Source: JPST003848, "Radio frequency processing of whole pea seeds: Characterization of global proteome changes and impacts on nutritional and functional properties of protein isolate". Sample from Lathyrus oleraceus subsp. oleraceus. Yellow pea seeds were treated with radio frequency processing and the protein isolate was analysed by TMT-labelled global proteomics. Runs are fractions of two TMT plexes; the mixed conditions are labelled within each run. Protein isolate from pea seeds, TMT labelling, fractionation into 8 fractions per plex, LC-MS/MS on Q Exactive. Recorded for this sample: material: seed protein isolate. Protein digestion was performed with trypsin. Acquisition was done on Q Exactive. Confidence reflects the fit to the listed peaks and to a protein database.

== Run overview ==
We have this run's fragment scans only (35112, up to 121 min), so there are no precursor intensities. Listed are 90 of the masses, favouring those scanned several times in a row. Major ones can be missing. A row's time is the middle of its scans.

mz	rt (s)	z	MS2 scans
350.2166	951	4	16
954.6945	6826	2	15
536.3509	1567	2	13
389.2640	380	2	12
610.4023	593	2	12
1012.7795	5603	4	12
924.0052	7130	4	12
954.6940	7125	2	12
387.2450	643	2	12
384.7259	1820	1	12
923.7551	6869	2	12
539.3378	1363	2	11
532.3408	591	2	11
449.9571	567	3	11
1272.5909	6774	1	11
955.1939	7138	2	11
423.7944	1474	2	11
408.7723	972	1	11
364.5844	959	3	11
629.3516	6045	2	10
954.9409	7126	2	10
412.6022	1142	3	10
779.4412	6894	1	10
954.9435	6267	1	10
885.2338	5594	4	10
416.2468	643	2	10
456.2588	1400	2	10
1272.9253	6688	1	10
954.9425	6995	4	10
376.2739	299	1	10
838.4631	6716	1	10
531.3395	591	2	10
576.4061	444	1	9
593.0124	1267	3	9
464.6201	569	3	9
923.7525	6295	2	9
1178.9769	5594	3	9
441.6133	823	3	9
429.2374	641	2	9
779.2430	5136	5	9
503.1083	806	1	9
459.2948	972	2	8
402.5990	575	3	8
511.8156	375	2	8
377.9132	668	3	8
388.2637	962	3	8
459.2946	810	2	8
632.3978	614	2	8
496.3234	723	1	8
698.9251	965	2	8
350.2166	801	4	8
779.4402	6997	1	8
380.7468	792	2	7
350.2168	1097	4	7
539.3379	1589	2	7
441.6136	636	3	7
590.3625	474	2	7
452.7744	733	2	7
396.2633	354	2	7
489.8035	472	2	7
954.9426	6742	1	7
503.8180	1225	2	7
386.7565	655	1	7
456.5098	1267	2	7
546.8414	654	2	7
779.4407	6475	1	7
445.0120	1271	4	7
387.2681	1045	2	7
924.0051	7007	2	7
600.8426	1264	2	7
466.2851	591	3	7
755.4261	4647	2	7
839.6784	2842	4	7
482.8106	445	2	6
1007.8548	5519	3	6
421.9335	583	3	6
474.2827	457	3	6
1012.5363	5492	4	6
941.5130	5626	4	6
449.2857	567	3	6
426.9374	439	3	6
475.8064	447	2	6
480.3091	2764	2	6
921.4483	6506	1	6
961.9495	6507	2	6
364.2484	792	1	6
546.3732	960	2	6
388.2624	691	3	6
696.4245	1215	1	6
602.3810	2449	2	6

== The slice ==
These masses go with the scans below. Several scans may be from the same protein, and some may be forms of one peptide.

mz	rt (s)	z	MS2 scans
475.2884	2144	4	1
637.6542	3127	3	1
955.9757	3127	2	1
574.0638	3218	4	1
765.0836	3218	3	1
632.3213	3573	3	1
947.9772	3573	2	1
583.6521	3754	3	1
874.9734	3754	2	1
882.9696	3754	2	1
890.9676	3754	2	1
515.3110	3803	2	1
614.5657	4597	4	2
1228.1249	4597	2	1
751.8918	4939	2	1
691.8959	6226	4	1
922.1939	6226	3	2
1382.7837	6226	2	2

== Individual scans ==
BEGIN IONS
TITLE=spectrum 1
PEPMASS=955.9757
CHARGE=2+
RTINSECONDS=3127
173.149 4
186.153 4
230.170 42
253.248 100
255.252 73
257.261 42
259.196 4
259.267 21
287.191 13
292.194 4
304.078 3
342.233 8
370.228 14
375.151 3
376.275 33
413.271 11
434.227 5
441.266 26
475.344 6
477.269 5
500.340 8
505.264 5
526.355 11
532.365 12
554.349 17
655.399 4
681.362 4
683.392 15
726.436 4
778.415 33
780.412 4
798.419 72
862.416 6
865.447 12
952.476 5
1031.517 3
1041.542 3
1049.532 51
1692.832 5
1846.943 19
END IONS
Annotation: 376.275 -> y1 +K[+229.1629], 475.344 -> y2 +V, 532.365 -> y3 +G, 681.362 -> y4 +C[+45.9877], 778.415 -> y5 +P, 865.447 -> y6 +S, 952.476 -> y7 +S, 1049.532 -> y8 +P, 287.191 -> b1 +[+229.1629]-G, 434.227 -> b2 +M[+15.9949], 505.264 -> b3 +A, 862.416 -> b6 +IED, 1031.517 -> y8-H2O, 370.228 -> b2-CH4SO, 441.266 -> b3-CH4SO, 554.349 -> b4-CH4SO, 683.392 -> b5-CH4SO, 798.419 -> b6-CH4SO, 259.196 -> a1, 477.269 -> a3, 304.078 -> int PC[+45.9877]G, 230.170 -> intact tag
Ranking:
#1 [+229.1629]-GM[+15.9949]AIEDPSSPC[+45.9877]GVK[+229.1629] (confidence 90%)
From: Seed linoleate 9S-lipoxygenase-3 (LOX1.3, P09918)

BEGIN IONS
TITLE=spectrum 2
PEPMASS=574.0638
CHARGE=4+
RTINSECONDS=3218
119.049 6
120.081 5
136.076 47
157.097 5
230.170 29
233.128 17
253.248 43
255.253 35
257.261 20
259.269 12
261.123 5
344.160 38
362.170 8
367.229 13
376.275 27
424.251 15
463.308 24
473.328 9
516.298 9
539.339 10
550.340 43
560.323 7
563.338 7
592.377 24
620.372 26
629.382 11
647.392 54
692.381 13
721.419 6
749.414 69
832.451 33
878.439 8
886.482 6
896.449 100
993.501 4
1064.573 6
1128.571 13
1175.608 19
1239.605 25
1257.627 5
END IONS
Annotation: 376.275 -> y1 +K[TMT6plex], 463.308 -> y2 +S, 550.340 -> y3 +S, 647.392 -> y4 +P, 367.229 -> b1 +[TMT6plex]-H, 424.251 -> b2 +G, 620.372 -> b4 +PV, 749.414 -> b5 +E, 896.449 -> b6 +M[Oxidation], 993.501 -> b7 +P, 629.382 -> y4-H2O, 832.451 -> b6-CH4SO, 878.439 -> b6-H2O, 1239.605 -> b9-H2O, 592.377 -> a4, 721.419 -> a5, 233.128 -> int PY-CO, 261.123 -> int PY, 344.160 -> int PYT-H2O, 362.170 -> int PYT, 136.076 -> imm Y, 230.170 -> intact tag
Ranking:
#1 [TMT6plex]-HGPVEM[Oxidation]PYTLLYPSSK[TMT6plex] (confidence 99%)
From: Seed linoleate 9S-lipoxygenase-3 (LOX1.3, P09918)

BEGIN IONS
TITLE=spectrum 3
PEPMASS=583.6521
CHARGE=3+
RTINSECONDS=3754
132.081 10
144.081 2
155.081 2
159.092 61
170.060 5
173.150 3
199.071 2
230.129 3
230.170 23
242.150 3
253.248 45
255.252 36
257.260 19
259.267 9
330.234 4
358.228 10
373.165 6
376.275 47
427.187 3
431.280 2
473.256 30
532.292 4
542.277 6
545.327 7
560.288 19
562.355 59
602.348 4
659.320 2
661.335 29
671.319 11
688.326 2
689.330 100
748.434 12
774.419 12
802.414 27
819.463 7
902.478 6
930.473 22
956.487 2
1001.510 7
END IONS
Annotation: 376.275 -> y1 +K[TMT6plex], 562.355 -> y2 +W, 748.434 -> y3 +W, 819.463 -> y4 +A, 358.228 -> b1 +[TMT6plex]-Q, 473.256 -> b2 +D, 560.288 -> b3 +S, 689.330 -> b4 +E, 802.414 -> b5 +L, 930.473 -> b6 +Q, 1001.510 -> b7 +A, 545.327 -> y2-NH3, 542.277 -> b3-H2O, 671.319 -> b4-H2O, 330.234 -> a1, 532.292 -> a3, 661.335 -> a4, 774.419 -> a5, 902.478 -> a6, 242.150 -> int LQ, 373.165 -> int WW, 159.092 -> imm W, 230.170 -> intact tag
Ranking:
#1 [TMT6plex]-QDSELQAWWK[TMT6plex] (confidence 99%)
From: Seed linoleate 9S-lipoxygenase-3 (LOX1.3, P09918)

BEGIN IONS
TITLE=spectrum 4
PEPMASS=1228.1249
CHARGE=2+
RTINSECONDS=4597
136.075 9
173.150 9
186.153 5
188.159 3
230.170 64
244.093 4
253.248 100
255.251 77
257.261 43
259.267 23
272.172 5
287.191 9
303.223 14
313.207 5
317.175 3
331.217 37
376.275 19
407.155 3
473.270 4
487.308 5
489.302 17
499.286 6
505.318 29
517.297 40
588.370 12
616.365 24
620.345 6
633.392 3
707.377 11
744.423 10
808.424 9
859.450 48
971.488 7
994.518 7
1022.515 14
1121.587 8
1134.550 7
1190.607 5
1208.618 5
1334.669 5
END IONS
Annotation: 376.275 -> y1 +K[TMT6plex], 505.318 -> y2 +E, 620.345 -> y3 +D, 707.377 -> y4 +S, 808.424 -> y5 +T, 971.488 -> y6 +Y, 1134.550 -> y7 +Y, 1334.669 -> y9 +SL, 331.217 -> b1 +[TMT6plex]-T, 517.297 -> b2 +W, 616.365 -> b3 +V, 744.423 -> b4 +Q, 859.450 -> b5 +D, 1022.515 -> b6 +Y, 1121.587 -> b7 +V, 1208.618 -> b8 +S, 487.308 -> y2-H2O, 499.286 -> b2-H2O, 1190.607 -> b8-H2O, 303.223 -> a1, 489.302 -> a2, 588.370 -> a3, 994.518 -> a6, 244.093 -> int QD, 407.155 -> int QDY, 136.075 -> imm Y, 230.170 -> intact tag
Ranking:
#1 [TMT6plex]-TWVQDYVSLYYTSDEK[TMT6plex] (confidence 99%)
From: Seed linoleate 9S-lipoxygenase-3 (LOX1.3, P09918)

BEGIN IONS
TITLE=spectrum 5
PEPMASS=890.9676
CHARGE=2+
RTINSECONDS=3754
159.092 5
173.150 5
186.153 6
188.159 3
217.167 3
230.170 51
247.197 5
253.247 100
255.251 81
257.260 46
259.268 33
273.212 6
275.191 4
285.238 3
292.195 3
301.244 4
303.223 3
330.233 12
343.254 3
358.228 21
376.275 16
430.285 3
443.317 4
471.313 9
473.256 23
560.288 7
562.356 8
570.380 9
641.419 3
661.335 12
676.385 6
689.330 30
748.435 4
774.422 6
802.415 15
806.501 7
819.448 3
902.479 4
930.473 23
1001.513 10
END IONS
Relative to scan 3, this peptide measures about 31.99 Da heavier. Recurring here: that scan's b2, b3, b4, b5, b6, b7, y1 and y2.
Annotation: 376.275 -> y1 +K[TMT6plex], 562.356 -> y2 +W, 358.228 -> b1 +[TMT6plex]-Q, 473.256 -> b2 +D, 560.288 -> b3 +S, 689.330 -> b4 +E, 802.415 -> b5 +L, 930.473 -> b6 +Q, 1001.513 -> b7 +A, 330.233 -> a1, 661.335 -> a4, 774.422 -> a5, 902.479 -> a6, 159.092 -> imm W, 230.170 -> intact tag
Ranking:
#1 [TMT6plex]-QDSELQAW[Dioxidation]WK[TMT6plex] (confidence 85%)
#2 another sequence or form (confidence 15%)
From: Seed linoleate 9S-lipoxygenase-3 (LOX1.3, P09918)

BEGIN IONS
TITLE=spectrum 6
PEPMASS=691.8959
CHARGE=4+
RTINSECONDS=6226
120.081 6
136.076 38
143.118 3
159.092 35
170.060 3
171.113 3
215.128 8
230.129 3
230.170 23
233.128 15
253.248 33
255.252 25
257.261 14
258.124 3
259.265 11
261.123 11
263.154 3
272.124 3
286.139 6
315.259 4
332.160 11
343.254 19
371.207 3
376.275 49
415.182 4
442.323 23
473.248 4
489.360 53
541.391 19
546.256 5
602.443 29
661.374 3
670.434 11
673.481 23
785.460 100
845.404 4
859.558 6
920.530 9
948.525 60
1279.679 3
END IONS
Annotation: 376.275 -> y1 +K[TMT6plex], 489.360 -> y2 +I, 602.443 -> y3 +I, 673.481 -> y4 +A, 859.558 -> y5 +W, 343.254 -> b1 +[TMT6plex]-L, 442.323 -> b2 +V, 541.391 -> b3 +V, 670.434 -> b4 +E, 785.460 -> b5 +D, 948.525 -> b6 +Y, 1279.679 -> b9 +PYA, 315.259 -> a1, 920.530 -> a6, 143.118 -> int AV-CO, 171.113 -> int AV, 230.129 -> int WA-CO, 233.128 -> int YP-CO, 258.124 -> int WA, 261.123 -> int YP, 272.124 -> int VDG, 286.139 -> int AVD, 332.160 -> int PYA, 371.207 -> int IWA, 415.182 -> int DGLE, 546.256 -> int PYAVD, 136.076 -> imm Y, 159.092 -> imm W, 230.170 -> intact tag
Ranking:
#1 [TMT6plex]-LVVEDYPYAVDGLEIWAIIK[TMT6plex] (confidence 99%)
From: Seed linoleate 9S-lipoxygenase-3 (LOX1.3, P09918)

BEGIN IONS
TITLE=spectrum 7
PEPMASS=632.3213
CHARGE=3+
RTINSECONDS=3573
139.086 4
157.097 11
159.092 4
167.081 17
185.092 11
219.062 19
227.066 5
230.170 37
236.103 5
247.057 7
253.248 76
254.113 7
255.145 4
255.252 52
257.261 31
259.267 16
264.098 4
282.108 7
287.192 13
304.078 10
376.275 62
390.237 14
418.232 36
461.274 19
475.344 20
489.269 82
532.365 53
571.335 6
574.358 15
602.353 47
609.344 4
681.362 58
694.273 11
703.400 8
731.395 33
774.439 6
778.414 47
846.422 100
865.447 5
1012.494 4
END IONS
Compared with scan 1, this peptide measures about 15.99 Da lighter. Recurring here: scan 1's b1, y1, y2, y3, y4, y5 and y6. Moved by the same mass: scan 1's b2 to 418.232, b3 to 489.269, b6 to 846.422.
Annotation: 376.275 -> y1 +K[+229.1629], 475.344 -> y2 +V, 532.365 -> y3 +G, 681.362 -> y4 +C[+45.9877], 778.414 -> y5 +P, 865.447 -> y6 +S, 287.192 -> b1 +[+229.1629]-G, 418.232 -> b2 +M, 489.269 -> b3 +A, 602.353 -> b4 +I, 731.395 -> b5 +E, 846.422 -> b6 +D, 1012.494 -> b8-H2O, 390.237 -> a2, 461.274 -> a3, 574.358 -> a4, 703.400 -> a5, 157.097 -> int GV, 167.081 -> int PS-H2O, 185.092 -> int PS, 219.062 -> int PC[+45.9877]-CO, 247.057 -> int PC[+45.9877], 304.078 -> int PC[+45.9877]G, 230.170 -> intact tag
Ranking:
#1 [+229.1629]-GMAIEDPSSPC[+45.9877]GVK[+229.1629] (confidence 90%)
From: Seed linoleate 9S-lipoxygenase-3 (LOX1.3, P09918)

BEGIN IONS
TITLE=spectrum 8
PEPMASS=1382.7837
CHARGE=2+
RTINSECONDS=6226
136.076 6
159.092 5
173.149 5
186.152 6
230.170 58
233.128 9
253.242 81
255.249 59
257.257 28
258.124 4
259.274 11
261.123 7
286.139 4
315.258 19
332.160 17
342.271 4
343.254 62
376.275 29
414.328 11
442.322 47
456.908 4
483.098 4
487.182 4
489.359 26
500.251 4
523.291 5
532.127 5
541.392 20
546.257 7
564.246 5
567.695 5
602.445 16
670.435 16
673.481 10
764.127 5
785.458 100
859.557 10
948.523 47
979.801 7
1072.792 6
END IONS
The same neutral mass as scan 6, at another charge and at about the same time. The peaks in common include that scan's b4, b5, b6, y1, y2, y3, y4 and y5.
Annotation: 376.275 -> y1 +K[TMT6plex], 489.359 -> y2 +I, 602.445 -> y3 +I, 673.481 -> y4 +A, 859.557 -> y5 +W, 343.254 -> b1 +[TMT6plex]-L, 442.322 -> b2 +V, 541.392 -> b3 +V, 670.435 -> b4 +E, 785.458 -> b5 +D, 948.523 -> b6 +Y, 315.258 -> a1, 414.328 -> a2, 233.128 -> int YP-CO, 258.124 -> int WA, 261.123 -> int YP, 286.139 -> int AVD, 332.160 -> int PYA, 500.251 -> int EIWA, 546.257 -> int PYAVD, 136.076 -> imm Y, 159.092 -> imm W, 230.170 -> intact tag
Ranking:
#1 [TMT6plex]-LVVEDYPYAVDGLEIWAIIK[TMT6plex] (confidence 99%)
From: Seed linoleate 9S-lipoxygenase-3 (LOX1.3, P09918)

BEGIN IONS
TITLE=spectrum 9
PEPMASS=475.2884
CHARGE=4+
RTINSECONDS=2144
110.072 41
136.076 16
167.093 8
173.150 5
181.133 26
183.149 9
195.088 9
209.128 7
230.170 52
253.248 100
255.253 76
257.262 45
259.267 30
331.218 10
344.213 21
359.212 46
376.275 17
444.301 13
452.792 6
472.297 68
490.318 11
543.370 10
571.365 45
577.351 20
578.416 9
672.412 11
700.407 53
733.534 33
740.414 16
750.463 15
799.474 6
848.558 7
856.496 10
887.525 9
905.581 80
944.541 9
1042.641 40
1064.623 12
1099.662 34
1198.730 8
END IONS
Annotation: 376.275 -> y1 +K[TMT6plex], 733.534 -> y2 +K[TMT6plex], 848.558 -> y3 +D, 905.581 -> y4 +G, 1042.641 -> y5 +H, 1099.662 -> y6 +G, 1198.730 -> y7 +V, 359.212 -> b1 +[TMT6plex]-E, 472.297 -> b2 +L, 571.365 -> b3 +V, 700.407 -> b4 +E, 799.474 -> b5 +V, 856.496 -> b6 +G, 331.218 -> a1, 444.301 -> a2, 543.370 -> a3, 672.412 -> a4, 167.093 -> int GH-CO, 195.088 -> int GH, 110.072 -> imm H, 230.170 -> intact tag
Ranking:
#1 [TMT6plex]-ELVEVGHGDK[TMT6plex]K[TMT6plex] (confidence 99%)
From: Seed linoleate 9S-lipoxygenase-3 (LOX1.3, P09918)

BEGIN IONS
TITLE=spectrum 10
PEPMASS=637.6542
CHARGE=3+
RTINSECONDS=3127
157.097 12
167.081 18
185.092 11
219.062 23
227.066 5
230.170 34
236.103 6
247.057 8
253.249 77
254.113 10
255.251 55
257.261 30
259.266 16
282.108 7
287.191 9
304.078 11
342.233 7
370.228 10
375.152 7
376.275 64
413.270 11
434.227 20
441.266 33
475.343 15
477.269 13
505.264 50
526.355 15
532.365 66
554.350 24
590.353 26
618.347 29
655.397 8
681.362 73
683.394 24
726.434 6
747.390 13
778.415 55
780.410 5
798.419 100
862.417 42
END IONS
Same neutral mass as scan 1, in a different charge state and at about the same time. Recurring here: scan 1's b2, b3, b6, y1, y2, y3, y4 and y5.
Annotation: 376.275 -> y1 +K[+229.1629], 475.343 -> y2 +V, 532.365 -> y3 +G, 681.362 -> y4 +C[+45.9877], 778.415 -> y5 +P, 287.191 -> b1 +[+229.1629]-G, 434.227 -> b2 +M[+15.9949], 505.264 -> b3 +A, 618.347 -> b4 +I, 747.390 -> b5 +E, 862.417 -> b6 +D, 370.228 -> b2-CH4SO, 441.266 -> b3-CH4SO, 554.350 -> b4-CH4SO, 683.394 -> b5-CH4SO, 798.419 -> b6-CH4SO, 477.269 -> a3, 590.353 -> a4, 157.097 -> int GV, 167.081 -> int PS-H2O, 185.092 -> int PS, 219.062 -> int PC[+45.9877]-CO, 247.057 -> int PC[+45.9877], 304.078 -> int PC[+45.9877]G, 230.170 -> intact tag
Ranking:
#1 [+229.1629]-GM[+15.9949]AIEDPSSPC[+45.9877]GVK[+229.1629] (confidence 90%)
From: Seed linoleate 9S-lipoxygenase-3 (LOX1.3, P09918)

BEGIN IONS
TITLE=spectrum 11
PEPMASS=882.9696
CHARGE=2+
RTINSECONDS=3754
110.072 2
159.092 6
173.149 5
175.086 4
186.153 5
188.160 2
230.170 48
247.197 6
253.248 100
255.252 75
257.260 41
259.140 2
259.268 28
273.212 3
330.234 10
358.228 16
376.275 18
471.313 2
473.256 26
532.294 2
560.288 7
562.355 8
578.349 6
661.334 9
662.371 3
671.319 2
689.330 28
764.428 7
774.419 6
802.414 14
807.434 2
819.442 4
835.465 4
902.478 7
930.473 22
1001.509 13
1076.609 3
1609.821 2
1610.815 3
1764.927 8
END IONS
Annotation: 376.275 -> y1 +K[TMT6plex], 578.349 -> y2 +W[Oxidation], 764.428 -> y3 +W, 835.465 -> y4 +A, 1076.609 -> y6 +LQ, 358.228 -> b1 +[TMT6plex]-Q, 473.256 -> b2 +D, 560.288 -> b3 +S, 689.330 -> b4 +E, 802.414 -> b5 +L, 930.473 -> b6 +Q, 1001.509 -> b7 +A, 671.319 -> b4-H2O, 330.234 -> a1, 532.294 -> a3, 661.334 -> a4, 774.419 -> a5, 902.478 -> a6, 1764.927 -> prec, 159.092 -> imm W, 230.170 -> intact tag
Ranking:
#1 [TMT6plex]-QDSELQAWW[Oxidation]K[TMT6plex] (confidence 35%)
#2 [TMT6plex]-QDSELQAW[Oxidation]WK[TMT6plex] (confidence 35%)
#3 another sequence or form (confidence 30%)
The doubt is over which residue is modified.
From: Seed linoleate 9S-lipoxygenase-3 (LOX1.3, P09918), if the peptide is right

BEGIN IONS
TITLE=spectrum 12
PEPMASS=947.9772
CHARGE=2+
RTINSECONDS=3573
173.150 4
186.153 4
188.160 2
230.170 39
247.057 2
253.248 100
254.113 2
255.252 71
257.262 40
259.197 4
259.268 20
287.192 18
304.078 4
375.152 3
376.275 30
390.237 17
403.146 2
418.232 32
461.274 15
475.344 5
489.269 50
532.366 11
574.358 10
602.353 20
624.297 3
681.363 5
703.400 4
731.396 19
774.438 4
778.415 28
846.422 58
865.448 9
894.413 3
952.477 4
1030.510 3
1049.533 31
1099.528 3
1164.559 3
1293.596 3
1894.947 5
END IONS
The same neutral mass as scan 7, in a different charge state and at about the same time. Shared peaks include scan 7's b5, b6, y1, y2, y3, y4, y5 and y6.
Annotation: 376.275 -> y1 +K[+229.1629], 475.344 -> y2 +V, 532.366 -> y3 +G, 681.363 -> y4 +C[+45.9877], 778.415 -> y5 +P, 865.448 -> y6 +S, 952.477 -> y7 +S, 1049.533 -> y8 +P, 1164.559 -> y9 +D, 1293.596 -> y10 +E, 287.192 -> b1 +[+229.1629]-G, 418.232 -> b2 +M, 489.269 -> b3 +A, 602.353 -> b4 +I, 731.396 -> b5 +E, 846.422 -> b6 +D, 1030.510 -> b8 +PS, 1099.528 -> b9-H2O, 259.197 -> a1, 390.237 -> a2, 461.274 -> a3, 574.358 -> a4, 703.400 -> a5, 1894.947 -> prec, 247.057 -> int PC[+45.9877], 304.078 -> int PC[+45.9877]G, 403.146 -> int PC[+45.9877]GV, 230.170 -> intact tag
Ranking:
#1 [+229.1629]-GMAIEDPSSPC[+45.9877]GVK[+229.1629] (confidence 90%)
From: Seed linoleate 9S-lipoxygenase-3 (LOX1.3, P09918)

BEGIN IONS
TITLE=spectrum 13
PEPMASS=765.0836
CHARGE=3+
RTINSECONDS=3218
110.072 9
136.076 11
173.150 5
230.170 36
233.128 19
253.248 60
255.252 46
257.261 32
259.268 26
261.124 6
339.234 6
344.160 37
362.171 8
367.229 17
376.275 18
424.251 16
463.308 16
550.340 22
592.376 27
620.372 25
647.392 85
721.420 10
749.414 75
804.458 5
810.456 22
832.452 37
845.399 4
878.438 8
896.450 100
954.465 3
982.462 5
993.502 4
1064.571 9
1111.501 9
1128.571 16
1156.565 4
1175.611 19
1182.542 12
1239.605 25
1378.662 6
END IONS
Same neutral mass as scan 2, at another charge and at about the same time. The peaks in common include that scan's b4, b5, b6, b7, y1, y2, y3 and y4.
Annotation: 376.275 -> y1 +K[TMT6plex], 463.308 -> y2 +S, 550.340 -> y3 +S, 647.392 -> y4 +P, 810.456 -> y5 +Y, 367.229 -> b1 +[TMT6plex]-H, 424.251 -> b2 +G, 620.372 -> b4 +PV, 749.414 -> b5 +E, 896.450 -> b6 +M[Oxidation], 993.502 -> b7 +P, 1156.565 -> b8 +Y, 832.452 -> b6-CH4SO, 878.438 -> b6-H2O, 1239.605 -> b9-H2O, 339.234 -> a1, 592.376 -> a4, 721.420 -> a5, 1128.571 -> a8, 233.128 -> int PY-CO, 261.124 -> int PY, 344.160 -> int PYT-H2O, 362.171 -> int PYT, 110.072 -> imm H, 136.076 -> imm Y, 230.170 -> intact tag
Ranking:
#1 [TMT6plex]-HGPVEM[Oxidation]PYTLLYPSSK[TMT6plex] (confidence 99%)
From: Seed linoleate 9S-lipoxygenase-3 (LOX1.3, P09918)

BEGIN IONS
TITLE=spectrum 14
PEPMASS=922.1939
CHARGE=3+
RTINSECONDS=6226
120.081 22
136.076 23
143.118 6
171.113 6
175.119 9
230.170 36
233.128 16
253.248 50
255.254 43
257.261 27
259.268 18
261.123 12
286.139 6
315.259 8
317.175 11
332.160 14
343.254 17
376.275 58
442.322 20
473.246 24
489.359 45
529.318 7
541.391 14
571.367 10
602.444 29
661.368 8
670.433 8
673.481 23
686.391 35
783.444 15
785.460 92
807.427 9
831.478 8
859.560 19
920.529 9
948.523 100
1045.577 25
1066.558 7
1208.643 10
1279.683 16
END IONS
The same neutral mass as scan 6, in a different charge state and at about the same time. Recurring here: that scan's b5, b6, b9, y1, y2, y3, y4 and y5.
Annotation: 376.275 -> y1 +K[TMT6plex], 489.359 -> y2 +I, 602.444 -> y3 +I, 673.481 -> y4 +A, 859.560 -> y5 +W, 343.254 -> b1 +[TMT6plex]-L, 442.322 -> b2 +V, 541.391 -> b3 +V, 670.433 -> b4 +E, 785.460 -> b5 +D, 948.523 -> b6 +Y, 1045.577 -> b7 +P, 1208.643 -> b8 +Y, 1279.683 -> b9 +A, 315.259 -> a1, 920.529 -> a6, 143.118 -> int AV-CO, 171.113 -> int AV, 233.128 -> int YP-CO, 261.123 -> int YP, 286.139 -> int AVD, 332.160 -> int PYA, 136.076 -> imm Y, 230.170 -> intact tag
Ranking:
#1 [TMT6plex]-LVVEDYPYAVDGLEIWAIIK[TMT6plex] (confidence 99%)
From: Seed linoleate 9S-lipoxygenase-3 (LOX1.3, P09918)

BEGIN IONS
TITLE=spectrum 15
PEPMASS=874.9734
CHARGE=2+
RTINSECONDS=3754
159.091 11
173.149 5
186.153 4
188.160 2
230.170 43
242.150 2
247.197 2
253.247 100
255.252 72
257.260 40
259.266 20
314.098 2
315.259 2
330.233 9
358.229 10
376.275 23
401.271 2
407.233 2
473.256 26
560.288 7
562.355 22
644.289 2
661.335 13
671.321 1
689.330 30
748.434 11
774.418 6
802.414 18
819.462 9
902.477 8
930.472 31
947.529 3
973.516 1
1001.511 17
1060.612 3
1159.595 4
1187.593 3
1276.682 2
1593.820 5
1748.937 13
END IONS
Same neutral mass as scan 3, at another charge and at about the same time. Recurring here: that scan's b3, b4, b5, b6, b7, y1, y2 and y3.
Annotation: 376.275 -> y1 +K[TMT6plex], 562.355 -> y2 +W, 748.434 -> y3 +W, 947.529 -> y5 +QA, 1060.612 -> y6 +L, 1276.682 -> y8 +SE, 358.229 -> b1 +[TMT6plex]-Q, 473.256 -> b2 +D, 560.288 -> b3 +S, 689.330 -> b4 +E, 802.414 -> b5 +L, 930.472 -> b6 +Q, 1001.511 -> b7 +A, 1187.593 -> b8 +W, 671.321 -> b4-H2O, 330.233 -> a1, 661.335 -> a4, 774.418 -> a5, 902.477 -> a6, 973.516 -> a7, 1159.595 -> a8, 1748.937 -> prec, 242.150 -> int LQ, 159.091 -> imm W, 230.170 -> intact tag
Ranking:
#1 [TMT6plex]-QDSELQAWWK[TMT6plex] (confidence 99%)
From: Seed linoleate 9S-lipoxygenase-3 (LOX1.3, P09918)

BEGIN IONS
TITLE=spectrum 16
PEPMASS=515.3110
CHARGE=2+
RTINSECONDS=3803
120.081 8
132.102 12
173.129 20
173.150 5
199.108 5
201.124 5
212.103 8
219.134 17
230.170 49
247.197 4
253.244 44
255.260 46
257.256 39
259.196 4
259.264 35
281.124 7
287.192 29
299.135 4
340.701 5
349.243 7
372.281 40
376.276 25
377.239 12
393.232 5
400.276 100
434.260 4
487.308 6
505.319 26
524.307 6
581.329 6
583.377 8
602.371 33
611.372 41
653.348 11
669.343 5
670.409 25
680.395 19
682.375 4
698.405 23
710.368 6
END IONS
Annotation: 132.102 -> y1 +I, 219.134 -> y2 +S, 287.192 -> b1 +[TMT6plex]-G, 400.276 -> b2 +I, 611.372 -> b4 +PN, 698.405 -> b5 +S, 201.124 -> y2-H2O, 680.395 -> b5-H2O, 259.196 -> a1, 372.281 -> a2, 583.377 -> a4, 670.409 -> a5, 281.124 -> int PNS-H2O, 299.135 -> int PNS, 230.170 -> intact tag
Ranking:
#1 [TMT6plex]-GIPNSISI (confidence 99%)
From: Seed linoleate 9S-lipoxygenase-3 (LOX1.3, P09918) (or a close relative)

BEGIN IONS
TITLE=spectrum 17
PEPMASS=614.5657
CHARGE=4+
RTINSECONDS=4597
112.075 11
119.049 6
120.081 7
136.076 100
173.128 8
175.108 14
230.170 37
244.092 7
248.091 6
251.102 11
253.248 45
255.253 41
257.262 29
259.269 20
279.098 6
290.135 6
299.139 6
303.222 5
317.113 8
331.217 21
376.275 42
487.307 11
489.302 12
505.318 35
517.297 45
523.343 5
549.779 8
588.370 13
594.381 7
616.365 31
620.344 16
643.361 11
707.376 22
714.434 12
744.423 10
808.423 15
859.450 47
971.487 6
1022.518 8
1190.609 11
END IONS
Same neutral mass as scan 4, in a different charge state and at about the same time. The peaks in common include scan 4's b5, b6, y1, y2, y3, y4, y5 and y6.
Annotation: 376.275 -> y1 +K[TMT6plex], 505.318 -> y2 +E, 620.344 -> y3 +D, 707.376 -> y4 +S, 808.423 -> y5 +T, 971.487 -> y6 +Y, 331.217 -> b1 +[TMT6plex]-T, 517.297 -> b2 +W, 616.365 -> b3 +V, 744.423 -> b4 +Q, 859.450 -> b5 +D, 1022.518 -> b6 +Y, 487.307 -> y2-H2O, 1190.609 -> b8-H2O, 303.222 -> a1, 489.302 -> a2, 588.370 -> a3, 244.092 -> int QD, 251.102 -> int DY-CO, 279.098 -> int DY, 136.076 -> imm Y, 230.170 -> intact tag
Ranking:
#1 [TMT6plex]-TWVQDYVSLYYTSDEK[TMT6plex] (confidence 99%)
From: Seed linoleate 9S-lipoxygenase-3 (LOX1.3, P09918)

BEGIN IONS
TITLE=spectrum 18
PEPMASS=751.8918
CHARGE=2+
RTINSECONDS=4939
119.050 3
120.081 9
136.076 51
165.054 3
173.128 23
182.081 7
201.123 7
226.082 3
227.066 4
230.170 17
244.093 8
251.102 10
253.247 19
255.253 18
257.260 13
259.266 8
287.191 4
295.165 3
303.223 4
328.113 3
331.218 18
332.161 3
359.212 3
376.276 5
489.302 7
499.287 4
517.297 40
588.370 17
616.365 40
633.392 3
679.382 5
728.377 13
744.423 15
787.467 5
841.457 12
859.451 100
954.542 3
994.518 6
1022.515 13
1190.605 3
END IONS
Compared with scan 17, the neutral mass is about 952.46 Da lighter. The peaks in common include that scan's b1, b2, b3, b4, b5 and b6.
Annotation: 182.081 -> y1 +Y, 295.165 -> y2 +L, 331.218 -> b1 +[TMT6plex]-T, 517.297 -> b2 +W, 616.365 -> b3 +V, 744.423 -> b4 +Q, 859.451 -> b5 +D, 1022.515 -> b6 +Y, 499.287 -> b2-H2O, 1190.605 -> b8-H2O, 303.223 -> a1, 489.302 -> a2, 588.370 -> a3, 994.518 -> a6, 173.128 -> int SL-CO, 201.123 -> int SL, 244.093 -> int QD, 136.076 -> imm Y, 230.170 -> intact tag
Ranking:
#1 [TMT6plex]-TWVQDYVSLY (confidence 90%)
#2 [TMT6plex]-TWVQDYVSIY (confidence 10%)
The I/L forms fit the peaks equally well.
From: Seed linoleate 9S-lipoxygenase-3 (LOX1.3, P09918) (or a close relative)

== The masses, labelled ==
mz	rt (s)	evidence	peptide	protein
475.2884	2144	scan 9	[TMT6plex]-ELVEVGHGDK[TMT6plex]K[TMT6plex]	LOX1.3
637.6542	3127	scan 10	[+229.1629]-GM[+15.9949]AIEDPSSPC[+45.9877]GVK[+229.1629]	LOX1.3
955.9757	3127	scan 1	[+229.1629]-GM[+15.9949]AIEDPSSPC[+45.9877]GVK[+229.1629]	LOX1.3
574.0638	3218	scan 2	[TMT6plex]-HGPVEM[Oxidation]PYTLLYPSSK[TMT6plex]	LOX1.3
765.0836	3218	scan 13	[TMT6plex]-HGPVEM[Oxidation]PYTLLYPSSK[TMT6plex]	LOX1.3
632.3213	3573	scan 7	[+229.1629]-GMAIEDPSSPC[+45.9877]GVK[+229.1629]	LOX1.3
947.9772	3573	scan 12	[+229.1629]-GMAIEDPSSPC[+45.9877]GVK[+229.1629]	LOX1.3
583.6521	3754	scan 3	[TMT6plex]-QDSELQAWWK[TMT6plex]	LOX1.3
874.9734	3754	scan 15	[TMT6plex]-QDSELQAWWK[TMT6plex]	LOX1.3
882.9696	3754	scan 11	[TMT6plex]-QDSELQAWW[Oxidation]K[TMT6plex] (only a guess)	LOX1.3, if the peptide is right
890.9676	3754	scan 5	[TMT6plex]-QDSELQAW[Dioxidation]WK[TMT6plex]	LOX1.3
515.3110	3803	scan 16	[TMT6plex]-GIPNSISI	LOX1.3 (or a close relative)
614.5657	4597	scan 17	[TMT6plex]-TWVQDYVSLYYTSDEK[TMT6plex]	LOX1.3
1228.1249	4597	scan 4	[TMT6plex]-TWVQDYVSLYYTSDEK[TMT6plex]	LOX1.3
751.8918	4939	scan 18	[TMT6plex]-TWVQDYVSLY	LOX1.3 (or a close relative)
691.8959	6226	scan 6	[TMT6plex]-LVVEDYPYAVDGLEIWAIIK[TMT6plex]	LOX1.3
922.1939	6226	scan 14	[TMT6plex]-LVVEDYPYAVDGLEIWAIIK[TMT6plex]	LOX1.3
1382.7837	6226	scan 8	[TMT6plex]-LVVEDYPYAVDGLEIWAIIK[TMT6plex]	LOX1.3

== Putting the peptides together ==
- Scans 1, 2, 3, 4, 5, 6, 7, 8, 9, 10, 12, 13, 14, 15, 16, 17 and 18: 8 peptides of Seed linoleate 9S-lipoxygenase-3 (LOX1.3, P09918). These scans cover residues 612-661, 664-684, 832-847 and 854-861 of its 861 residues. 2 of the peptides could also come from a close relative. Scan 11 may belong here too.